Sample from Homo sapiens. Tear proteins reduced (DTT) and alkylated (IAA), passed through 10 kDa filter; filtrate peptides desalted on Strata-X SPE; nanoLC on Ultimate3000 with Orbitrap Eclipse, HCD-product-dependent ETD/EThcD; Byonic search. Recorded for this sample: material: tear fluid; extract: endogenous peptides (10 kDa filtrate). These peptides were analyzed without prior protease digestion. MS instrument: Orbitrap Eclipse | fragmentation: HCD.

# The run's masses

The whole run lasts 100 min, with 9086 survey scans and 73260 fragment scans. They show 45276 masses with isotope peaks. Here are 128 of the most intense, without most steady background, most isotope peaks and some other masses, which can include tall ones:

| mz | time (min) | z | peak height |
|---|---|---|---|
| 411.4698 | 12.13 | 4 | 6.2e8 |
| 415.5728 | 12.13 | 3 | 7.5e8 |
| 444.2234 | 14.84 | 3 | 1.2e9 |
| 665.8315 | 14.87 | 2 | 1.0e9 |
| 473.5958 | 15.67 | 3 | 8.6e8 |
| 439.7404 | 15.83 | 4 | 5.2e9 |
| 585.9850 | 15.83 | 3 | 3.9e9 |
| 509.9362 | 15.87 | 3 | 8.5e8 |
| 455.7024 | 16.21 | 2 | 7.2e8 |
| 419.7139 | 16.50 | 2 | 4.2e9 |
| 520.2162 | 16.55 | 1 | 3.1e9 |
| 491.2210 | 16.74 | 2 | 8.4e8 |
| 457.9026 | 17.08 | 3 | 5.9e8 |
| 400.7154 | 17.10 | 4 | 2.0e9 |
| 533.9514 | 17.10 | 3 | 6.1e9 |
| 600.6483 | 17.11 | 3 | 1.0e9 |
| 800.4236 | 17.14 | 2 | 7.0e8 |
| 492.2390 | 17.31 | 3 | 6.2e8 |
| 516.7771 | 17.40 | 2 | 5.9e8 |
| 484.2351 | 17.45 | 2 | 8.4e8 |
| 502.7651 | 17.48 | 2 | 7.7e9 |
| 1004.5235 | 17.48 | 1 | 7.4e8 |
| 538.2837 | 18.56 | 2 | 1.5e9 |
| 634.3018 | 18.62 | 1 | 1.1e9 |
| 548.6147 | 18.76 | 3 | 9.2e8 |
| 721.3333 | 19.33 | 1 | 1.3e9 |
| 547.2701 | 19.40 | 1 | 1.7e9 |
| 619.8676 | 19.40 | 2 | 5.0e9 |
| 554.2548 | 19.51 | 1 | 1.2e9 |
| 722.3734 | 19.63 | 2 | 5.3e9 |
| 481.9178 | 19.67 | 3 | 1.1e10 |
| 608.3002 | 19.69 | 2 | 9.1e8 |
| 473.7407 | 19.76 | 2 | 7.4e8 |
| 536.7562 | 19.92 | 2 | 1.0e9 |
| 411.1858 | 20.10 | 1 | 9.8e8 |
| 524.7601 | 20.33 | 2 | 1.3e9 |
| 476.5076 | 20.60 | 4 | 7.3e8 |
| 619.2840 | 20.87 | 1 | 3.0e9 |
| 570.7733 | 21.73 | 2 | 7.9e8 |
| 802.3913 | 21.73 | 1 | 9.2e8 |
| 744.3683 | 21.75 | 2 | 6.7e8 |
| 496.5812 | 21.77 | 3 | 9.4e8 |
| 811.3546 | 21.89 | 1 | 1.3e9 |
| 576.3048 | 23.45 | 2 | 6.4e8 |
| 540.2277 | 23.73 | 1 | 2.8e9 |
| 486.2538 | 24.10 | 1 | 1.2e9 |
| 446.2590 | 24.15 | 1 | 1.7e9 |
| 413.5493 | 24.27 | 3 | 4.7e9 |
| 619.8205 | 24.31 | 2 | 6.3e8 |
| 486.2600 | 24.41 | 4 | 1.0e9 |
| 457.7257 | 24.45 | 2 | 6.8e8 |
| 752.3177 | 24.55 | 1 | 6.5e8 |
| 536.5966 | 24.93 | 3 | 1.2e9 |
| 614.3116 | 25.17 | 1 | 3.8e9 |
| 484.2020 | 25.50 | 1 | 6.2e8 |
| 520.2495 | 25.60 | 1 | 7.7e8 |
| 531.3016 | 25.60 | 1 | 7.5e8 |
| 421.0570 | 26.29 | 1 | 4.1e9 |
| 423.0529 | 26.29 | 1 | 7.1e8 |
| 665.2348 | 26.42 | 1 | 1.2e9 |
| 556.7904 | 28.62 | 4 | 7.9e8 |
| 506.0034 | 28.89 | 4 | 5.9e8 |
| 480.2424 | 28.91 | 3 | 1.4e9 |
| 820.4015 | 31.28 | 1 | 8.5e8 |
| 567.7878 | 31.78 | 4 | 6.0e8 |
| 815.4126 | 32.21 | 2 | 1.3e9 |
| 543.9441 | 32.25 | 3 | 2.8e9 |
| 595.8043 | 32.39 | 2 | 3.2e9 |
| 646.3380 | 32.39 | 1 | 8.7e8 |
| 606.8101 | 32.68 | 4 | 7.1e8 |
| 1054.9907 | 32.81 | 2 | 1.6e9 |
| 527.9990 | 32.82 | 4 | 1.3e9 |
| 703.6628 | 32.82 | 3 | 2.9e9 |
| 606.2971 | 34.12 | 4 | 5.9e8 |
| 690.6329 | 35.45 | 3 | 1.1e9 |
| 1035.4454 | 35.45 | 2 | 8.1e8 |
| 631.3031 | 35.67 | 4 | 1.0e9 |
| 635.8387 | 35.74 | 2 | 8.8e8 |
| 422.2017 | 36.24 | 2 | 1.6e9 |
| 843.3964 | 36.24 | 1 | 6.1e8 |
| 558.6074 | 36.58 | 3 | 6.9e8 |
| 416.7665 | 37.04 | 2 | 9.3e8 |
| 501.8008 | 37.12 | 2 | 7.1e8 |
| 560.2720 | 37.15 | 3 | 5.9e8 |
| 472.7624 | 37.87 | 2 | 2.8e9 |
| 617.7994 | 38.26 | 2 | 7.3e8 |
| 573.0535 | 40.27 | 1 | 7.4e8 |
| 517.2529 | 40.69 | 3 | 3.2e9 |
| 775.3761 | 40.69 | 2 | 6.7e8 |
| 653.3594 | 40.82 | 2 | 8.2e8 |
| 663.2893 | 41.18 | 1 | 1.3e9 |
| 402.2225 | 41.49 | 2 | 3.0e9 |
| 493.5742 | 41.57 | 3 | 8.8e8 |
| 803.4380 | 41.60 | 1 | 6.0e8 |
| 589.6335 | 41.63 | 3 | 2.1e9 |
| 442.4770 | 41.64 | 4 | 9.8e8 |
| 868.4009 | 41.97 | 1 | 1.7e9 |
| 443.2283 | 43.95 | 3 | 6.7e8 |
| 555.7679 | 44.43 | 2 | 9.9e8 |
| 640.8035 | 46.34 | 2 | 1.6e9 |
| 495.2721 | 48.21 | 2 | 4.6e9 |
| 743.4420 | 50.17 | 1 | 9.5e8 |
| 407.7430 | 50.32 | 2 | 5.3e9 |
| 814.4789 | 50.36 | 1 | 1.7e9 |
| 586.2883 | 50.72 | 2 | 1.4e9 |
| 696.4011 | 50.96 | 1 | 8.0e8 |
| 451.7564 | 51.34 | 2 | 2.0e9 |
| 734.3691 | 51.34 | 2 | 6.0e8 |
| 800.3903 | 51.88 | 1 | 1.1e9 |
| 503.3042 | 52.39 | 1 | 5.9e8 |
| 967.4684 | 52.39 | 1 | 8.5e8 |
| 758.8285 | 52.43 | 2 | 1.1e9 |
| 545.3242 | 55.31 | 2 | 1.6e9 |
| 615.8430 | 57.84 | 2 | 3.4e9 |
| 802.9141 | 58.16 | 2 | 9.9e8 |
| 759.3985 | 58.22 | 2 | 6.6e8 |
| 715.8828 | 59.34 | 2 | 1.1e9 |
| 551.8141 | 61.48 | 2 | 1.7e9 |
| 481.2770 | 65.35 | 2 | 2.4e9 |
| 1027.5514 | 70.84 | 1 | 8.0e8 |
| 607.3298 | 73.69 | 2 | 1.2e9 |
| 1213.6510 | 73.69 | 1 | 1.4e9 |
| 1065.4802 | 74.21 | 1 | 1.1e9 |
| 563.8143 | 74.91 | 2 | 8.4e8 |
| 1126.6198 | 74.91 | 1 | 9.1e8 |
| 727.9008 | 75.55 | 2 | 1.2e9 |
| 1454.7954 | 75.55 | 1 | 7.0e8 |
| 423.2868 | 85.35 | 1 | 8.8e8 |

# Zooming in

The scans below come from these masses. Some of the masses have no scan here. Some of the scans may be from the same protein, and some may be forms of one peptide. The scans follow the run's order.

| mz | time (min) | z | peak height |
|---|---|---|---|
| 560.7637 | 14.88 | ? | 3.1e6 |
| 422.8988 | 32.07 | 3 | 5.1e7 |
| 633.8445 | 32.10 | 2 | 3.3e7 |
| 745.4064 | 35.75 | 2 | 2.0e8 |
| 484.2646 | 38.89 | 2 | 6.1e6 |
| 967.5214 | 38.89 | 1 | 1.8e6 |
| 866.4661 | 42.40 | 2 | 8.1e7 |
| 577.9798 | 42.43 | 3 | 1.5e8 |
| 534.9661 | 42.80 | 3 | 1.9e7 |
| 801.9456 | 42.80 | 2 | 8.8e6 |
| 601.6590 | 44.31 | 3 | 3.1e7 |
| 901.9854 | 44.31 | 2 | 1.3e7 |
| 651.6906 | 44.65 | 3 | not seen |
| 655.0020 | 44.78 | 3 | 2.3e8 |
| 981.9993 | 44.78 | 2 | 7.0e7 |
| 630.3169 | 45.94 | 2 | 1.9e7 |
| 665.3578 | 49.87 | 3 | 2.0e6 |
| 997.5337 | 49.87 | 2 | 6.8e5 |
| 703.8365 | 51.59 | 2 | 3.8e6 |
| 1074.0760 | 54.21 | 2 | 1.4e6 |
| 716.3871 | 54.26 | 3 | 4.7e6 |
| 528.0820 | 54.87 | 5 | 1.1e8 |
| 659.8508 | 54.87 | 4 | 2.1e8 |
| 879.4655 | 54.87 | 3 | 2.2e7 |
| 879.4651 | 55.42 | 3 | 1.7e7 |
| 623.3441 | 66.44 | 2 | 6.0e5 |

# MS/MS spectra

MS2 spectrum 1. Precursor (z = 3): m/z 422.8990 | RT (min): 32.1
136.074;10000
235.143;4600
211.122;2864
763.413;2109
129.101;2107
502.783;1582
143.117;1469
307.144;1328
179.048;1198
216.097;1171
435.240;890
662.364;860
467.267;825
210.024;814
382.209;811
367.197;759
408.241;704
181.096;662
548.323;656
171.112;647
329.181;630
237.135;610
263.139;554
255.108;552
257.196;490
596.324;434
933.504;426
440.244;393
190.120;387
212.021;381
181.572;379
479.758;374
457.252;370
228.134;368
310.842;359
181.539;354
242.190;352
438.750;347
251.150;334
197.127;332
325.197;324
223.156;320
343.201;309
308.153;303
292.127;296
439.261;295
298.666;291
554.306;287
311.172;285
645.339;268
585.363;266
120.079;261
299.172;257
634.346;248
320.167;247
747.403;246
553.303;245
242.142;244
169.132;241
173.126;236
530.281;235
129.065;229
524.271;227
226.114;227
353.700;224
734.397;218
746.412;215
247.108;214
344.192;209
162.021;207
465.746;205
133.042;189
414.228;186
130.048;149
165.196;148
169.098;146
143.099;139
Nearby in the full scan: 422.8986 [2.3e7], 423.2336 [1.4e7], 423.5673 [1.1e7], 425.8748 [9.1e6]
Candidates, best first:
- YVAGITNLKKC(cam) (very strong)
Annotated peaks:
immonium Y	136.074
a2	235.143
y6	763.413
y9++	502.783
VA-CO internal	143.117
y2	307.144
y1	179.048
TN internal	216.097
y3	435.240
y5	662.364
y8++	467.267
y6++	382.209
y4	548.323
VA internal	171.112
ITN internal	329.181
b2	263.139
KK internal	257.196
y8	933.504
NL internal	228.134
y7++	438.750
ITN-H2O internal	311.172
y5-NH3	645.339
AG internal	129.065
immonium C(cam)	133.042

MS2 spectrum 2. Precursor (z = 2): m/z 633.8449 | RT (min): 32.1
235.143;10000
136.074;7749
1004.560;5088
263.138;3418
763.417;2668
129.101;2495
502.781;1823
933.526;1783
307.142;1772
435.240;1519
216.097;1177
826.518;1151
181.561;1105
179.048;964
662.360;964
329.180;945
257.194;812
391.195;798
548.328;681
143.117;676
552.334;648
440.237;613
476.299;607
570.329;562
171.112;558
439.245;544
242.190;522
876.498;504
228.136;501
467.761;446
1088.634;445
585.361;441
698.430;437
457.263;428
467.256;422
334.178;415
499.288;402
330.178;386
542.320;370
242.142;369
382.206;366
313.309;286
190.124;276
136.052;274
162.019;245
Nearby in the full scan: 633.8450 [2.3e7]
Same neutral mass as scan 1, at another charge and at about the same time. Shared peaks include scan 1's y2, y3, y4, y5, y6, y6++, y8++ and y9++.
Candidates, best first:
- YVAGITNLKKC(cam) (very strong)
Annotated peaks:
a2	235.143
immonium Y	136.074
y9	1004.560
b2	263.138
y6	763.417
y9++	502.781
y8	933.526
y2	307.142
y3	435.240
TN internal	216.097
y1	179.048
y5	662.360
ITN internal	329.180
KK internal	257.194
b4	391.195
y4	548.328
VA-CO internal	143.117
VA internal	171.112
y7	876.498
NL internal	228.136
y8++ M+1	467.761
b10	1088.634
y8++	467.256
b3	334.178
y6++	382.206

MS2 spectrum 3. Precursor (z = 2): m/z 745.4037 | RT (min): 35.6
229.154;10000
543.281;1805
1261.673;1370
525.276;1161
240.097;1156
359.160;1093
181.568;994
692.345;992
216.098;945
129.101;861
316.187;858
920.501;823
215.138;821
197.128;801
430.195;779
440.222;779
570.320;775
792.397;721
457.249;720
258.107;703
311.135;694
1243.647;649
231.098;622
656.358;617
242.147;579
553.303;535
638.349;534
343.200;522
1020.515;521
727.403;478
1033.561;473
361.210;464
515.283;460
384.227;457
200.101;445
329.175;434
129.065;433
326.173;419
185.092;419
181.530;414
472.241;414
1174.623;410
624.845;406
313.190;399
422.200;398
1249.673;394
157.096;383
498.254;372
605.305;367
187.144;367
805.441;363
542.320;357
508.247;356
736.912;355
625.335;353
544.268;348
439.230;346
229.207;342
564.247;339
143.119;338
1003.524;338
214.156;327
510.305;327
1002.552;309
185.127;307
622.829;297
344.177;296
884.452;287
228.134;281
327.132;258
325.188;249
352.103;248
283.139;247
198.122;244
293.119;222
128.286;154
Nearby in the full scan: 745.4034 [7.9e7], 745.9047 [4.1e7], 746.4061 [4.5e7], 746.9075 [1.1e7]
Candidates, best first:
- AGITNLKKC(cam)STSPL (very strong)
Annotated peaks:
y2	229.154
b12	1261.673
TN internal	216.098
y3	316.187
y8	920.501
IT internal	215.138
IT-H2O internal	197.128
b5-NH3	440.222
b6	570.320
y7	792.397
b5	457.249
b12-H2O	1243.647
b3	242.147
b6-NH3	553.303
b4	343.200
y9	1033.561
b2	129.065
SP internal	185.092
b11	1174.623
y11++	624.845
SP-CO internal	157.096
IT-CO internal	187.144
b5-H2O	439.230
a3	214.156
b12-NH3++	622.829
NL internal	228.134
b4-H2O	325.188

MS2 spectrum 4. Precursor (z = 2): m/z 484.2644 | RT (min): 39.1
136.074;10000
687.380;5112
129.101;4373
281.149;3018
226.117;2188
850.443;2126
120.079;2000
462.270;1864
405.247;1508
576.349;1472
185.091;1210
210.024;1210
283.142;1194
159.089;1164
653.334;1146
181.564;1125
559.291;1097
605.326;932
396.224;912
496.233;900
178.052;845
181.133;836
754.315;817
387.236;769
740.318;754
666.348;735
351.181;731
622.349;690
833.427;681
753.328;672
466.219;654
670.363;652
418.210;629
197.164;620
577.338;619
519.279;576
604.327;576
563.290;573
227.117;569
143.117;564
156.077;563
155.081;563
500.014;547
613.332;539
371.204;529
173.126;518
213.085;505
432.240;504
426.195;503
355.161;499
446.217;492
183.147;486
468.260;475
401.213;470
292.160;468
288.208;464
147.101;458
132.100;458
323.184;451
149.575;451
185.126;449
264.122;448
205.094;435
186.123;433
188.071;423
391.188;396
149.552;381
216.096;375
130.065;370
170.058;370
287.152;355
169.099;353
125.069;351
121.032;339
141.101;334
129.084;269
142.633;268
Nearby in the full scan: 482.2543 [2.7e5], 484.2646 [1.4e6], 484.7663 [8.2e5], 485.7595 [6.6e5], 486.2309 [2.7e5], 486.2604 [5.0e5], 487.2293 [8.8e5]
Candidates, best first:
- KYLGPQYV (very strong)
Annotated peaks:
immonium Y	136.074
b6	687.380
y2	281.149
b7	850.443
b4	462.270
b3	405.247
GPQ internal	283.142
LGPQ internal	396.224
b3-H2O	387.236
b7-NH3	833.427
b6-NH3	670.363
b2	292.160

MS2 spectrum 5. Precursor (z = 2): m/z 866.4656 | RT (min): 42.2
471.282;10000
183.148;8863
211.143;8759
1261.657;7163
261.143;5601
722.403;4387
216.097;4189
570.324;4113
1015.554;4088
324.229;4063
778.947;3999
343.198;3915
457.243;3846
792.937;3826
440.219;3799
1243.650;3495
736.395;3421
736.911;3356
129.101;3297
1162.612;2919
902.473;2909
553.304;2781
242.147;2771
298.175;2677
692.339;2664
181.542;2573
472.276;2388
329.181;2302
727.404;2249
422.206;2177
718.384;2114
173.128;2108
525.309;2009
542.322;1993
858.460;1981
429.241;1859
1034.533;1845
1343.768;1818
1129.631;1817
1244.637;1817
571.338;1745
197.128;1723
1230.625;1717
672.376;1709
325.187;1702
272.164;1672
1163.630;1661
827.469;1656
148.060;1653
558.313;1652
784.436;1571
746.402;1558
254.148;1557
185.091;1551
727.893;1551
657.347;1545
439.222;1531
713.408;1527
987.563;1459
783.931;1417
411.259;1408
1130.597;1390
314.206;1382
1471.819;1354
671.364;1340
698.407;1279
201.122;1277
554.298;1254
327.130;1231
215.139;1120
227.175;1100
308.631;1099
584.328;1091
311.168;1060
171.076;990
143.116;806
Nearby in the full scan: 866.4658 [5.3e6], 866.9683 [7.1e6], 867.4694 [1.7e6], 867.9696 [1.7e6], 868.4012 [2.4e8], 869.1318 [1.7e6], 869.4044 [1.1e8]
Compared with scan 3, this peptide measures about 242.12 Da heavier. Shared peaks include scan 3's b3, b4, b5, b6 and b12. Moved by the same mass: scan 3's y2 to 471.282 (y4 here), y3 to 558.313 (y5 here), y7 to 1034.533 (y9 here), y8 to 1162.612 (y10 here).
Candidates, best first:
- AGITNLKKC(cam)STSPLLE (very strong)
Annotated peaks:
y4	471.282
PL-CO internal	183.148
PL internal	211.143
b12	1261.657
y2	261.143
TN internal	216.097
b6	570.324
PLL internal	324.229
b4	343.198
b5	457.243
b15++	792.937
b5-NH3	440.219
b12-H2O	1243.650
b14++	736.395
y10	1162.612
b6-NH3	553.304
b3	242.147
SPL internal	298.175
ITN internal	329.181
b14-H2O++	727.404
y9	1034.533
b12-NH3	1244.637
IT-H2O internal	197.128
b4-H2O	325.187
y1	148.060
y5	558.313
b15-NH3++	784.436
y7	746.402
SP internal	185.091
b14-NH3++	727.893
b5-H2O	439.222
b15-H2O++	783.931
SPLL internal	411.259
b14	1471.819
b7	698.407
IT internal	215.139
LL internal	227.175
ITN-H2O internal	311.168

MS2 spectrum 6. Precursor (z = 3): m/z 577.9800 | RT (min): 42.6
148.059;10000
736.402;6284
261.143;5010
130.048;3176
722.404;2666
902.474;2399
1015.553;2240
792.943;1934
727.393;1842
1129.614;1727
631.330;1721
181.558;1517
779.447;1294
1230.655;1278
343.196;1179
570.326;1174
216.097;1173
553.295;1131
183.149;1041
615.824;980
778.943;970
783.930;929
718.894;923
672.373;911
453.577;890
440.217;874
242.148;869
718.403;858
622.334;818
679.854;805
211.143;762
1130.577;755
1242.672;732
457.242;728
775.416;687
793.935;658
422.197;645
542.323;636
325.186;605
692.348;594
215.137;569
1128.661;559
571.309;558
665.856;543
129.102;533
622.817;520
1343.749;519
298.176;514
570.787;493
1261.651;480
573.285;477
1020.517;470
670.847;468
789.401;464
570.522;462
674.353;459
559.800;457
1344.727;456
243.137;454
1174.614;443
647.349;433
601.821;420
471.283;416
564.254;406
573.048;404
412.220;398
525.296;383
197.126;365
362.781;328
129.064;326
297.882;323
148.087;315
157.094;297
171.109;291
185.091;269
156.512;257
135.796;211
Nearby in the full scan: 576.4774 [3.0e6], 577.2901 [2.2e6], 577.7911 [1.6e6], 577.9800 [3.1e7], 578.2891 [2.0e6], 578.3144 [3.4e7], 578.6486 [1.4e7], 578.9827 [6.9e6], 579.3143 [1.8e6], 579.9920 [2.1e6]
Same neutral mass as scan 5, at another charge and at about the same time. Shared peaks include scan 5's b5, b6, b12, b14++, b15++, y1, y2 and y4.
Candidates, best first:
- AGITNLKKC(cam)STSPLLE (very strong)
Annotated peaks:
y1	148.059
b14++	736.402
y2	261.143
y1-H2O	130.048
b15++	792.943
b14-H2O++	727.393
b12++	631.330
b4	343.196
b6	570.326
TN internal	216.097
b6-NH3	553.295
PL-CO internal	183.149
b15-H2O++	783.930
b5-NH3	440.217
b3	242.148
b12-H2O++	622.334
b13++	679.854
PL internal	211.143
b5	457.242
y14-NH3++	793.935
a6	542.323
b4-H2O	325.186
IT internal	215.137
b12-NH3++	622.817
SPL internal	298.176
b12	1261.651
b13-H2O++	670.847
y2-H2O	243.137
b11	1174.614
y4	471.283
IT-H2O internal	197.126
b2	129.064
SP internal	185.091

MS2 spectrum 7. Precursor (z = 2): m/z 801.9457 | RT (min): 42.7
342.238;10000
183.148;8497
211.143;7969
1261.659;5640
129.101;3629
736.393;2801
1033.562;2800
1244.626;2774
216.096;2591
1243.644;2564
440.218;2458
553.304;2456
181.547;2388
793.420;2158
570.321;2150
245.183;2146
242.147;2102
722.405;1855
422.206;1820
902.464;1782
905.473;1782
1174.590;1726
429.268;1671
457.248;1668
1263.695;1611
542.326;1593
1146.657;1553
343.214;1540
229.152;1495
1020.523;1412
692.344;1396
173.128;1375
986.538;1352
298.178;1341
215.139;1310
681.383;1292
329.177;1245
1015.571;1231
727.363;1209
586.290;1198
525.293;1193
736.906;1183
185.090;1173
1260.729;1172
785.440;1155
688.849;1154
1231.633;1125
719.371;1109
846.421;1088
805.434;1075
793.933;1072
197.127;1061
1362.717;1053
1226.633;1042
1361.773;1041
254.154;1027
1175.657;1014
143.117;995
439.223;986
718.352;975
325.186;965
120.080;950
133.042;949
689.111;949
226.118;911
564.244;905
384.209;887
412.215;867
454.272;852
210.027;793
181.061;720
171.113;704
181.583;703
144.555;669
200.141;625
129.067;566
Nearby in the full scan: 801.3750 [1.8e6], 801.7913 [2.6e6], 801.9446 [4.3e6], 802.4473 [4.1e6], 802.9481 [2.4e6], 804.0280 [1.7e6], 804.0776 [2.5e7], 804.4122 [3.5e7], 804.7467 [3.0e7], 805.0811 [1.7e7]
Compared with scan 3, the neutral mass is about 113.08 Da heavier. Shared peaks include scan 3's b2, b3, b5, b6 and b12. Moved by the same mass: scan 3's y2 to 342.238 (y3 here), y3 to 429.268 (y4 here), y7 to 905.473 (y8 here), y8 to 1033.562 (y9 here), y9 to 1146.657 (y10 here).
Candidates, best first:
- AGITNLKKC(cam)STSPLL (very strong)
Annotated peaks:
y3	342.238
PL-CO internal	183.148
PL internal	211.143
b12	1261.659
b14++	736.393
y9	1033.562
b12-NH3	1244.626
TN internal	216.096
b12-H2O	1243.644
b5-NH3	440.218
b6-NH3	553.304
prec-NH3++	793.420
b6	570.321
y2	245.183
b3	242.147
y8	905.473
y4	429.268
b5	457.248
a6	542.326
y10	1146.657
b9	986.538
SPL internal	298.178
IT internal	215.139
y12++	681.383
y9-H2O	1015.571
SP internal	185.090
IT-H2O internal	197.127
y12	1361.773
GI-CO internal	143.117
b5-H2O	439.223
b4-H2O	325.186
immonium C(cam)	133.042
GI internal	171.113
b2	129.067

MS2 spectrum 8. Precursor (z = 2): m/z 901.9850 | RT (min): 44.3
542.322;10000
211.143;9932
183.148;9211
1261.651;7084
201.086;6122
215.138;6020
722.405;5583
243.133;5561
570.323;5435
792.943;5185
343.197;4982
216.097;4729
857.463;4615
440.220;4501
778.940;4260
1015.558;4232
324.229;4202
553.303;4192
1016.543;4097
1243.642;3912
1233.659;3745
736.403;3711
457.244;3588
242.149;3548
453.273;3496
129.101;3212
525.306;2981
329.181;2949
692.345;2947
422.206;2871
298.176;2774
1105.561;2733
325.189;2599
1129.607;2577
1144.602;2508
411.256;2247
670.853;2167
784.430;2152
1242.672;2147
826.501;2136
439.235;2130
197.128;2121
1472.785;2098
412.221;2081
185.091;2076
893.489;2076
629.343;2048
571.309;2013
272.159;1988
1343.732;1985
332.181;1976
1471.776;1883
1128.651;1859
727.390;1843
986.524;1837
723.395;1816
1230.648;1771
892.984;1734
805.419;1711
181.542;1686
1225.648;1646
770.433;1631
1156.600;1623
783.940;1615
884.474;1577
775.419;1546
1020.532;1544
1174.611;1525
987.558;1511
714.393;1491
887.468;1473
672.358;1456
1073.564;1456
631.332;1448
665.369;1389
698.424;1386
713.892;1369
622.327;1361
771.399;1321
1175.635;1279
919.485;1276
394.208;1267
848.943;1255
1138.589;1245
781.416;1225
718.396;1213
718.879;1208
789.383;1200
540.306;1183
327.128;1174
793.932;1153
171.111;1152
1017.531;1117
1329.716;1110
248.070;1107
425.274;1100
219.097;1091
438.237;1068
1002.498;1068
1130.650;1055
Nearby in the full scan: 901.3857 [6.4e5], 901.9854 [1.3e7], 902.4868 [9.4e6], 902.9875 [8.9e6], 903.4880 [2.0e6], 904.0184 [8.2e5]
Relative to scan 6, this peptide measures about 71.04 Da heavier. Recurring here: that scan's b4, b5, b6, b11, b12, b12++, b14++ and b15++. Shifted by that mass: that scan's y1 to 219.097 (y2 here), y2 to 332.181 (y3 here), y4 to 542.322 (y5 here).
Candidates, best first:
- AGITNLKKC(cam)STSPLLEA (very strong)
Annotated peaks:
y5	542.322
PL internal	211.143
PL-CO internal	183.148
b12	1261.651
y2-H2O	201.086
IT internal	215.138
LE internal	243.133
b6	570.323
b15++	792.943
b4	343.197
TN internal	216.097
b16++	857.463
b5-NH3	440.220
PLL internal	324.229
b6-NH3	553.303
b12-H2O	1243.642
y11	1233.659
b14++	736.403
b5	457.244
b3	242.149
PLLE internal	453.273
ITN internal	329.181
SPL internal	298.176
y10	1105.561
b4-H2O	325.189
b13-H2O++	670.853
b15-NH3++	784.430
b8	826.501
b5-H2O	439.235
IT-H2O internal	197.128
b14 M+1	1472.785
SP internal	185.091
prec-NH3++	893.489
y6	629.343
GIT internal	272.159
y3	332.181
b14	1471.776
b14-H2O++	727.390
prec-H2O++	892.984
b11-H2O	1156.600
b15-H2O++	783.940
b11	1174.611
b10	1073.564
b12++	631.332
y12-NH3++	665.369
b7	698.424
b12-H2O++	622.327
b16-NH3++	848.943
y14++	781.416
GI internal	171.111
y12-NH3	1329.716
C(cam)S internal	248.070
y2	219.097

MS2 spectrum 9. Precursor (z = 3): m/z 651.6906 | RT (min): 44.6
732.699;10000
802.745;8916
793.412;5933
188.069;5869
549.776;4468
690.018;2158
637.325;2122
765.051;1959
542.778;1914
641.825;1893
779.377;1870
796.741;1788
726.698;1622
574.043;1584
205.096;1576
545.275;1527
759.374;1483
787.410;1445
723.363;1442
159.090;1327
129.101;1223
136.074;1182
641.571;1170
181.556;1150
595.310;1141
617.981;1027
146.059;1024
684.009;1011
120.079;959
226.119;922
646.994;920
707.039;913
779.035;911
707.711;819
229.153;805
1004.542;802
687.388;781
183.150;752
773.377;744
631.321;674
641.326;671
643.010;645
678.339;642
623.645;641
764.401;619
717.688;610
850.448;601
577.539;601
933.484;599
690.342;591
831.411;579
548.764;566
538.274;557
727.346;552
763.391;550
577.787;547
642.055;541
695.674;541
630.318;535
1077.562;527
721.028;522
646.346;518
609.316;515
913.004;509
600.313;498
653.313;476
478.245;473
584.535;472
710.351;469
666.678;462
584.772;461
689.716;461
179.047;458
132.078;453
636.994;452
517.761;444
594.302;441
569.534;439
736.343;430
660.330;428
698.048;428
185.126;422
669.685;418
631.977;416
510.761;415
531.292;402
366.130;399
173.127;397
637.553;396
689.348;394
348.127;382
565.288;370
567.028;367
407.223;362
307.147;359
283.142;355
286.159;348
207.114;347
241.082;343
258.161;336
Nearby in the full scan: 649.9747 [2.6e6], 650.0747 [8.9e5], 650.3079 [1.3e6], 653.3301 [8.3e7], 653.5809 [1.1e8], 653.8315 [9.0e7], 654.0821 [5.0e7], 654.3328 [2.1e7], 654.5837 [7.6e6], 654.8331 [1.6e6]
Against scan 2, this peptide measures about 686.37 Da heavier. Shared peaks include scan 2's y1, y2 and y9. Shifted by that mass: scan 2's b4 to 1077.562 (b10 here).
Candidates, best first:
- KYLGPQYVAGITNLKKC(cam) (strong)
Annotated peaks:
immonium Y	136.074
y9	1004.542
b6	687.388
b7	850.448
b10	1077.562
b12++	646.346
y16++	913.004
y1	179.047
y4-NH3	531.292
y2	307.147

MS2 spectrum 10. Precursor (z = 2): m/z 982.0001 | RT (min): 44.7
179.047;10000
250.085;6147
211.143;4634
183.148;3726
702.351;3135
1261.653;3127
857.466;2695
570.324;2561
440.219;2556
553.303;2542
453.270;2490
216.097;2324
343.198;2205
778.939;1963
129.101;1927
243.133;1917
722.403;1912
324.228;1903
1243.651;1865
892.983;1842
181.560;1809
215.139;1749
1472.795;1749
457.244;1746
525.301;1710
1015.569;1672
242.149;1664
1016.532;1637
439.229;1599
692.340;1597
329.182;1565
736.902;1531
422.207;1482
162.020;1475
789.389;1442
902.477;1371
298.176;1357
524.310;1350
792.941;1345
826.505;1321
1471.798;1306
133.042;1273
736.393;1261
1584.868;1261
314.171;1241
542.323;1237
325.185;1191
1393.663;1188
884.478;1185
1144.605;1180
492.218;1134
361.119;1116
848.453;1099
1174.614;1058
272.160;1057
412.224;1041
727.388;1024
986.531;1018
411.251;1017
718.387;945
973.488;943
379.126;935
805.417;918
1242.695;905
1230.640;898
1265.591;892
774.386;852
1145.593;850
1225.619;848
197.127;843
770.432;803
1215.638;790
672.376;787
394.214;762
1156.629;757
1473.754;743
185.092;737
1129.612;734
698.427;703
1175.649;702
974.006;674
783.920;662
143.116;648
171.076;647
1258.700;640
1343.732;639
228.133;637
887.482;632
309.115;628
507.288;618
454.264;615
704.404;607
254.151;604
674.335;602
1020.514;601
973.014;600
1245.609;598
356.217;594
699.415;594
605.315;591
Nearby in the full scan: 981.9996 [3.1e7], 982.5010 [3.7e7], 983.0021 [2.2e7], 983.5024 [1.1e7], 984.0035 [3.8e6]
Relative to scan 8, this peptide measures about 160.03 Da heavier. The peaks in common include scan 8's b7, b8, b11, b12, b14, b14++, b15++ and b16++. Moved by the same mass: that scan's y2 to 379.126 (y3 here), y3 to 492.218 (y4 here), y5 to 702.351 (y6 here), y6 to 789.389 (y7 here), y10 to 1265.591 (y11 here).
Candidates, best first:
- AGITNLKKC(cam)STSPLLEAC(cam) (very strong)
Annotated peaks:
y1	179.047
y2	250.085
PL internal	211.143
PL-CO internal	183.148
y6	702.351
b12	1261.653
b16++	857.466
b6	570.324
b5-NH3	440.219
b6-NH3	553.303
PLLE internal	453.270
TN internal	216.097
b4	343.198
LE internal	243.133
PLL internal	324.228
b12-H2O	1243.651
b17++	892.983
IT internal	215.139
b14 M+1	1472.795
b5	457.244
b3	242.149
b5-H2O	439.229
ITN internal	329.182
y7	789.389
SPL internal	298.176
PLLEA internal	524.310
b15++	792.941
b8	826.505
b14	1471.798
immonium C(cam)	133.042
b14++	736.393
b15	1584.868
LEA internal	314.171
b4-H2O	325.185
y12	1393.663
b17-NH3++	884.478
y4	492.218
y3-H2O	361.119
b16-H2O++	848.453
b11	1174.614
GIT internal	272.160
b14-H2O++	727.388
b9	986.531
prec-NH3++	973.488
y3	379.126
y11	1265.591
IT-H2O internal	197.127
b11-H2O	1156.629
SP internal	185.092
b7	698.427
NL internal	228.133
GIT-H2O internal	254.151
prec-H2O++	973.014
LLE internal	356.217

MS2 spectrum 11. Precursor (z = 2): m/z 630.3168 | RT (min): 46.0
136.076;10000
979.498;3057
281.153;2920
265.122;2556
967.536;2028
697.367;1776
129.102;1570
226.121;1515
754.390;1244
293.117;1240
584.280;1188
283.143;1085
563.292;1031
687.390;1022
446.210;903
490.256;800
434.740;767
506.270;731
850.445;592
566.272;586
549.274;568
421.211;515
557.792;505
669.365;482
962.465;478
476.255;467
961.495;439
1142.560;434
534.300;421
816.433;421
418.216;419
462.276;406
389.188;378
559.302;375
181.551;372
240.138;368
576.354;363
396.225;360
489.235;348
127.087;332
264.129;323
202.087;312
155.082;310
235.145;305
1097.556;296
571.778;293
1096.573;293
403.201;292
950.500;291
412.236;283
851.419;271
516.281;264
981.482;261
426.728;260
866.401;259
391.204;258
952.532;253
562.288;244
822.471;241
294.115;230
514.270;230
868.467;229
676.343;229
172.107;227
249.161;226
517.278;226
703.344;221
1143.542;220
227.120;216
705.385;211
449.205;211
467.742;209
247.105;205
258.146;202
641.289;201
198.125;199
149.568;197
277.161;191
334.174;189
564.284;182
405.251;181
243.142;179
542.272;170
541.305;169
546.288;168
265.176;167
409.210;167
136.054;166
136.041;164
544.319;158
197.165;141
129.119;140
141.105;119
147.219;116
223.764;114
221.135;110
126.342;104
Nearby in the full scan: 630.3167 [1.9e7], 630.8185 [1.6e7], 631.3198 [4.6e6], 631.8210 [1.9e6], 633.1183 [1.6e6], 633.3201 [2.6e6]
Compared with scan 4, this peptide measures about 292.10 Da heavier. Shared peaks include that scan's y2. Shifted by that mass: scan 4's b3 to 697.367 (b5 here), b4 to 754.390 (b6 here), b6 to 979.498 (b8 here), b7 to 1142.560 (b9 here).
Candidates, best first:
- YEKYLGPQYV (very strong)
Annotated peaks:
immonium Y	136.076
b8	979.498
y2	281.153
a2	265.122
y8	967.536
b5	697.367
PQ internal	226.121
b6	754.390
b2	293.117
b4	584.280
GPQ internal	283.143
y5	563.292
GPQY internal	446.210
b8++	490.256
y4	506.270
b4-H2O	566.272
b3	421.211
a5	669.365
b8-NH3	962.465
b8-H2O	961.495
b9	1142.560
EKYL internal	534.300
KYLG internal	462.276
PQY internal	389.188
EK-H2O internal	240.138
LGPQ internal	396.225
y4-NH3	489.235
GP-CO internal	127.087
GP internal	155.082
b9++	571.778
y9	1096.573
b3-H2O	403.201
y8-NH3	950.500
b7	851.419
y3-H2O	391.204
EK internal	258.146
PQ-CO internal	198.125
KYL internal	405.251
y3	409.210

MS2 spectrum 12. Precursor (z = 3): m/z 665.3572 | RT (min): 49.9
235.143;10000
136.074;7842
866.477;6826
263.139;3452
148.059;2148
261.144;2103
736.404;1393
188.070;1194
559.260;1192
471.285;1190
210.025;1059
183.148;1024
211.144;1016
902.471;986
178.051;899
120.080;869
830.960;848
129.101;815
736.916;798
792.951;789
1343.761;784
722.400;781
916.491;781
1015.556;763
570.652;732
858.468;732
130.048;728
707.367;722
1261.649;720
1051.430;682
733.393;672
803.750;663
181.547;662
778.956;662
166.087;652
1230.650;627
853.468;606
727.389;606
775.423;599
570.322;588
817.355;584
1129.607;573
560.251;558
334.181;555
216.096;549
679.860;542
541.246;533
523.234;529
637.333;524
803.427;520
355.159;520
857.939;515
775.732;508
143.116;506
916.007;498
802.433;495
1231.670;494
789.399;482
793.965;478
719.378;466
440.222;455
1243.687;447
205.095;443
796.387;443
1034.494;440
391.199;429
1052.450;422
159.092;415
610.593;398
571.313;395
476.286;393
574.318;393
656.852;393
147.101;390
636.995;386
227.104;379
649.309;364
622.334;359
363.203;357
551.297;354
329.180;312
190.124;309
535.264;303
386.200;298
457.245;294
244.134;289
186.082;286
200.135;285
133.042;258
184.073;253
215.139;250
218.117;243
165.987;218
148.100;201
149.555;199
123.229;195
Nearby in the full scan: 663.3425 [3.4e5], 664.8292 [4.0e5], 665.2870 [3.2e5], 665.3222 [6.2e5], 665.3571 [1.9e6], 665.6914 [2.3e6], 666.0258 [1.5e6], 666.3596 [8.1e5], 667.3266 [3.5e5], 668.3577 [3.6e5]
Compared with scan 6, this peptide measures about 262.13 Da heavier. The peaks in common include that scan's y1, y2 and y4. Moved by the same mass: scan 6's b2 to 391.199 (b4 here), b5 to 719.378 (b7 here).
Candidates, best first:
- YVAGITNLKKC(cam)STSPLLE (strong)
Annotated peaks:
a2	235.143
immonium Y	136.074
y16++	866.477
b2	263.139
y1	148.059
y2	261.144
y4	471.285
PL internal	211.144
y15++	830.960
b16-H2O++	858.468
y1-H2O	130.048
b11-H2O	1230.650
b3	334.181
y16-NH3++	857.939
y17++	916.007
y14++	802.433
b11-NH3	1231.670
b7	719.378
b4	391.199
a4	363.203
immonium C(cam)	133.042
IT internal	215.139

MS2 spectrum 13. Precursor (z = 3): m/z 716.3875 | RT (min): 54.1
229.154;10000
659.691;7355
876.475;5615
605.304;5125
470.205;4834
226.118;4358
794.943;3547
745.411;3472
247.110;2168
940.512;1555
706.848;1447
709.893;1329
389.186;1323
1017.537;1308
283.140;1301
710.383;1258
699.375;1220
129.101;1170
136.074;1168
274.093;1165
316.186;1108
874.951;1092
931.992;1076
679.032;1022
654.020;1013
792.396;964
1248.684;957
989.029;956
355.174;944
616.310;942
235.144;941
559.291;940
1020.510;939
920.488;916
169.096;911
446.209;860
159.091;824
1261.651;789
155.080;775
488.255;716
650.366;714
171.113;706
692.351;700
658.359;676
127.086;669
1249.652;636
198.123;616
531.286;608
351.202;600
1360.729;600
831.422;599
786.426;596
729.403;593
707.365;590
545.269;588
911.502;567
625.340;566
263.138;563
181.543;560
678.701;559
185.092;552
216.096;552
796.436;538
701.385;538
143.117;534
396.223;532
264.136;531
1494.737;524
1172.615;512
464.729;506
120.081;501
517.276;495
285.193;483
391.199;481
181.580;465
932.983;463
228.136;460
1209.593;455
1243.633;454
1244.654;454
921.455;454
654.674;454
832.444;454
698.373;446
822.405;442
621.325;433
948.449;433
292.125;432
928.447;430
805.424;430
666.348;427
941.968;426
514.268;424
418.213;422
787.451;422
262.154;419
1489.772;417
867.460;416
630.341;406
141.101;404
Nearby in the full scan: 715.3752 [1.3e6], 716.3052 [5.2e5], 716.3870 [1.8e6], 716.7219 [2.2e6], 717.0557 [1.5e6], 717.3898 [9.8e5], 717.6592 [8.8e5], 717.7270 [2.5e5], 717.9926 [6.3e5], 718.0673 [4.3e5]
Against scan 3, this peptide measures about 657.35 Da heavier. Recurring here: scan 3's y2, y3, y7 and y8. Shifted by that mass: scan 3's b2 to 786.426 (b8 here).
Candidates, best first:
- LGPQYVAGITNLKKC(cam)STSPL (very strong)
Annotated peaks:
y2	229.154
y18+++	659.691
y16++	876.475
y15++	794.943
y14++	745.411
y17++	940.512
y13++	709.893
PQY internal	389.186
y19++	1017.537
GPQ internal	283.140
prec-H2O+++	710.383
immonium Y	136.074
y3	316.186
y17-NH3++	931.992
y19+++ M+1	679.032
y7	792.396
y11	1248.684
y18++	989.029
y11-NH3++	616.310
b5	559.291
y8	920.488
GPQY internal	446.209
PQYV internal	488.255
b2	171.113
b6	658.359
b8	786.426
b7	729.403
y19+++	678.701
y13-NH3++	701.385
a2	143.117
b4	396.223
QYV internal	391.199
VAG internal	228.136
y16-H2O++	867.460

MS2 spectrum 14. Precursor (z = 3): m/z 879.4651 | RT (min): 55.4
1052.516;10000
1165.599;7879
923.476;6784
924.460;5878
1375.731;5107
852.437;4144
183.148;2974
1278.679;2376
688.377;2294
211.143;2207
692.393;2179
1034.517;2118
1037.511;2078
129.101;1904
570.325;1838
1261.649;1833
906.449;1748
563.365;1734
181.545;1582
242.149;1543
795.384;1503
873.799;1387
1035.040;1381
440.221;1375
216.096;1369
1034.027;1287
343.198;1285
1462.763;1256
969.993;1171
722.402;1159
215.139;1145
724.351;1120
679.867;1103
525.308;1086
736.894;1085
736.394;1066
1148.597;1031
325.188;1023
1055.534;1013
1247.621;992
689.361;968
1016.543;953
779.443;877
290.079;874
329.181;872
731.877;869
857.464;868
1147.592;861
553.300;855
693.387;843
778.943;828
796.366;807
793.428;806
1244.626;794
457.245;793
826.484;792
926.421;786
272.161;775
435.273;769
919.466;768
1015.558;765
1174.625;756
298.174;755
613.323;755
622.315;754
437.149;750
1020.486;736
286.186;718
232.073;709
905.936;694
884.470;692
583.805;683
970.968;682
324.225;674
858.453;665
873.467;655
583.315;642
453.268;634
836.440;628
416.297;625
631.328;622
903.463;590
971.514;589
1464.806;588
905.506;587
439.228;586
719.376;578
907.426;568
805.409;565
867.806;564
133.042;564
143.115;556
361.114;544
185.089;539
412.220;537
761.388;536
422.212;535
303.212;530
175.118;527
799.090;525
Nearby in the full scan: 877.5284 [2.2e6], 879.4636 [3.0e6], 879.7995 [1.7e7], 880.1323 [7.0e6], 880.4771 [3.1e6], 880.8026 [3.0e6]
Compared with scan 10, this peptide measures about 673.39 Da heavier. Shared peaks include that scan's b3, b4, b5, b6, b11, b12, b14++ and b16++. Moved by the same mass: that scan's y1 to 852.437 (y6 here), y2 to 923.476 (y7 here), y3 to 1052.516 (y8 here), y4 to 1165.599 (y9 here), y6 to 1375.731 (y11 here).
Candidates, best first:
- AGITNLKKC(cam)STSPLLEAC(cam)EFLRK (very strong)
Annotated peaks:
y8	1052.516
y9	1165.599
y7	923.476
y11	1375.731
y6	852.437
PL-CO internal	183.148
y10	1278.679
y11++	688.377
PL internal	211.143
y8-H2O	1034.517
b19++	1037.511
y1-H2O	129.101
b6	570.325
b12	1261.649
y7-NH3	906.449
y4	563.365
b3	242.149
prec-NH3+++	873.799
b5-NH3	440.221
TN internal	216.096
y17++	1034.027
b4	343.198
y12	1462.763
y16++	969.993
IT internal	215.139
b13++	679.867
b14++ M+1	736.894
b14++	736.394
y9-NH3	1148.597
b4-H2O	325.188
C(cam)E internal	290.079
ITN internal	329.181
y12++	731.877
b16++	857.464
y19++	1147.592
b6-NH3	553.300
b12-NH3	1244.626
b5	457.245
GIT internal	272.161
b11	1174.625
SPL internal	298.174
b12-H2O++	622.315
C(cam)EF internal	437.149
y2-NH3	286.186
AC(cam) internal	232.073
y15++	905.936
b17-NH3++	884.470
PLL internal	324.225
prec-H2O+++	873.467
y9++	583.315
PLLE internal	453.268
y3	416.297
b12++	631.328
b5-H2O	439.228
immonium C(cam)	133.042
EAC(cam) internal	361.114
SP internal	185.089
y2	303.212
y20+++	799.090

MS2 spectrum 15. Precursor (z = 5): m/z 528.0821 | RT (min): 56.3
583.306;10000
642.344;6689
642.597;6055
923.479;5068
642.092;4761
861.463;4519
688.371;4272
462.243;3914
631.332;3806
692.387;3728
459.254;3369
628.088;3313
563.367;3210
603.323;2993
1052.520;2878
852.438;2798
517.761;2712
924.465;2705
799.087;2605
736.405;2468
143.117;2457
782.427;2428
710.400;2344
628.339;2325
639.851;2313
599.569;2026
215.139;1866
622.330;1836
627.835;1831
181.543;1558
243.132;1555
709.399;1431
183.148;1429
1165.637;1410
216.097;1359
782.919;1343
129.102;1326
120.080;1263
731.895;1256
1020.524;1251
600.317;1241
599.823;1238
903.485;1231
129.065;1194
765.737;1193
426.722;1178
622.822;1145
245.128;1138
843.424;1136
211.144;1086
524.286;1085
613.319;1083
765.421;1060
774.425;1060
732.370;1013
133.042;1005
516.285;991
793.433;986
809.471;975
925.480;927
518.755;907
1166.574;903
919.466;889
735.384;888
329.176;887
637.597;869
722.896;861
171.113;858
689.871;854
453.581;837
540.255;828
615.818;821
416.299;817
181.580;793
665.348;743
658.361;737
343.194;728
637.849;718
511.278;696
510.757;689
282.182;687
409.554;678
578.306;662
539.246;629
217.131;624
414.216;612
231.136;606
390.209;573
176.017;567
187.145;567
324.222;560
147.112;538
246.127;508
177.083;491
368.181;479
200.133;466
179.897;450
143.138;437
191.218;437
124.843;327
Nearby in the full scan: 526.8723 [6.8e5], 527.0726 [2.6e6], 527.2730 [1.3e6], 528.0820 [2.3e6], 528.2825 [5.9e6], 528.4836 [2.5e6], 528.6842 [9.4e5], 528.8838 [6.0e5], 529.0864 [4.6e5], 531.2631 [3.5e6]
Same neutral mass as scan 14, in a different charge state. Recurring here: scan 14's y3, y4, y6, y7, y8, y9++, y11++ and y20+++.
Candidates, best first:
- AGITNLKKC(cam)STSPLLEAC(cam)EFLRK (very strong)
Annotated peaks:
y9++	583.306
y7	923.479
y11++	688.371
y7++	462.243
b12++	631.332
y11+++	459.254
y4	563.367
y8	1052.520
y6	852.438
y8-H2O++	517.761
y20+++	799.087
b14++	736.405
y13++	782.427
y10++	639.851
b12-H2O++	622.330
y1-H2O	129.102
immonium F	120.080
y12++	731.895
b2	129.065
y6++	426.722
b12-NH3++	622.822
immonium C(cam)	133.042
y12-H2O++	722.896
b13+++	453.581
y3	416.299
b4	343.194
y4++	282.182
y1	147.112

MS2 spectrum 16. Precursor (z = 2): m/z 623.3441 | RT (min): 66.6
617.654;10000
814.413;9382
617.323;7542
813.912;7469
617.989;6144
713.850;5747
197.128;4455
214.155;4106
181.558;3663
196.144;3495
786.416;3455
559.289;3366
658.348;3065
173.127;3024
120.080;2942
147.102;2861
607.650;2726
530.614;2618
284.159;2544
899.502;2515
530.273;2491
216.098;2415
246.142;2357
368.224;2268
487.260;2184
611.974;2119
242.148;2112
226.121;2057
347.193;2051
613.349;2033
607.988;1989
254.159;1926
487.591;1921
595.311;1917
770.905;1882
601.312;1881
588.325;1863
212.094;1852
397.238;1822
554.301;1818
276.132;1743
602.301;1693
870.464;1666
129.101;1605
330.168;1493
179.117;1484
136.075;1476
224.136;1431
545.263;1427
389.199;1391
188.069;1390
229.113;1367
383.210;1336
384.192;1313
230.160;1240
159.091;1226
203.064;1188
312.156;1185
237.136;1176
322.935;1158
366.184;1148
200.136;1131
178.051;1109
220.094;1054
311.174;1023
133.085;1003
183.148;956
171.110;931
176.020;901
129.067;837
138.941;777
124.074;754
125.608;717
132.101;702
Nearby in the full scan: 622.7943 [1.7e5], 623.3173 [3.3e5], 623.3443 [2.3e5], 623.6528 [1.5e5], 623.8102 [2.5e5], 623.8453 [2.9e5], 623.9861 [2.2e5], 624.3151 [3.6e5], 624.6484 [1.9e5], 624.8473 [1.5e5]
Against scan 13, this peptide measures about 901.47 Da lighter. Recurring here: that scan's b2, b5, b6 and b8.
Candidates, best first:
- LGPQYVAGITNL (strong)
Annotated peaks:
b8	786.416
b5	559.289
b6	658.348
b9	899.502
y2	246.142
y3	347.193
y6	588.325
y3-NH3	330.168
immonium Y	136.075
y2-NH3	229.113
b2	171.110
y1	132.101

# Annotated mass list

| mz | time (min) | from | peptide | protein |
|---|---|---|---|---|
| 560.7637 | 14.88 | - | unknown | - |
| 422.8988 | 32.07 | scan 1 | YVAGITNLKKC(cam) | LTF |
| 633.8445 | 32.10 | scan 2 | YVAGITNLKKC(cam) | LTF |
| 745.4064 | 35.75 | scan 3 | AGITNLKKC(cam)STSPL | LTF |
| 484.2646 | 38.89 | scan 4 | KYLGPQYV | LTF |
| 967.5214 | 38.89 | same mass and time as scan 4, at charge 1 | KYLGPQYV | LTF |
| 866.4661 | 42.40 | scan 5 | AGITNLKKC(cam)STSPLLE | LTF |
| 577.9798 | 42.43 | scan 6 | AGITNLKKC(cam)STSPLLE | LTF |
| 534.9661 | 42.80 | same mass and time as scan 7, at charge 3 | AGITNLKKC(cam)STSPLL | LTF |
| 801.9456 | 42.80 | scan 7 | AGITNLKKC(cam)STSPLL | LTF |
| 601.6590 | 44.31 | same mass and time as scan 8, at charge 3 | AGITNLKKC(cam)STSPLLEA | LTF |
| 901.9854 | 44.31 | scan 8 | AGITNLKKC(cam)STSPLLEA | LTF |
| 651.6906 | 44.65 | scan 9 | KYLGPQYVAGITNLKKC(cam) | LTF |
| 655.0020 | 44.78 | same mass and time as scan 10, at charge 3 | AGITNLKKC(cam)STSPLLEAC(cam) | LTF |
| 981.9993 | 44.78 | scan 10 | AGITNLKKC(cam)STSPLLEAC(cam) | LTF |
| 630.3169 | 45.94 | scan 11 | YEKYLGPQYV | LTF |
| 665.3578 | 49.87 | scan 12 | YVAGITNLKKC(cam)STSPLLE | LTF |
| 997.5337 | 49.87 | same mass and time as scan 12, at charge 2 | YVAGITNLKKC(cam)STSPLLE | LTF |
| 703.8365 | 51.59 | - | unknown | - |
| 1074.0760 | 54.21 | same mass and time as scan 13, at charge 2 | LGPQYVAGITNLKKC(cam)STSPL | LTF |
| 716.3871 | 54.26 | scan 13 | LGPQYVAGITNLKKC(cam)STSPL | LTF |
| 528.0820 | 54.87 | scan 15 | AGITNLKKC(cam)STSPLLEAC(cam)EFLRK | LTF |
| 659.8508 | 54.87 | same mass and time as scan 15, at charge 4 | AGITNLKKC(cam)STSPLLEAC(cam)EFLRK | LTF |
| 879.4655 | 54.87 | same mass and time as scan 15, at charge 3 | AGITNLKKC(cam)STSPLLEAC(cam)EFLRK | LTF |
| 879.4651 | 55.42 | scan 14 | AGITNLKKC(cam)STSPLLEAC(cam)EFLRK | LTF |
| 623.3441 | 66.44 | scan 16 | LGPQYVAGITNL | LTF |

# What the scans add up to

- Scans 1, 2, 3, 4, 5, 6, 7, 8, 9, 10, 11, 12, 13, 14, 15 and 16: 13 peptides of Lactotransferrin (LTF, P02788). These scans cover residues 678-710 of its 710 residues.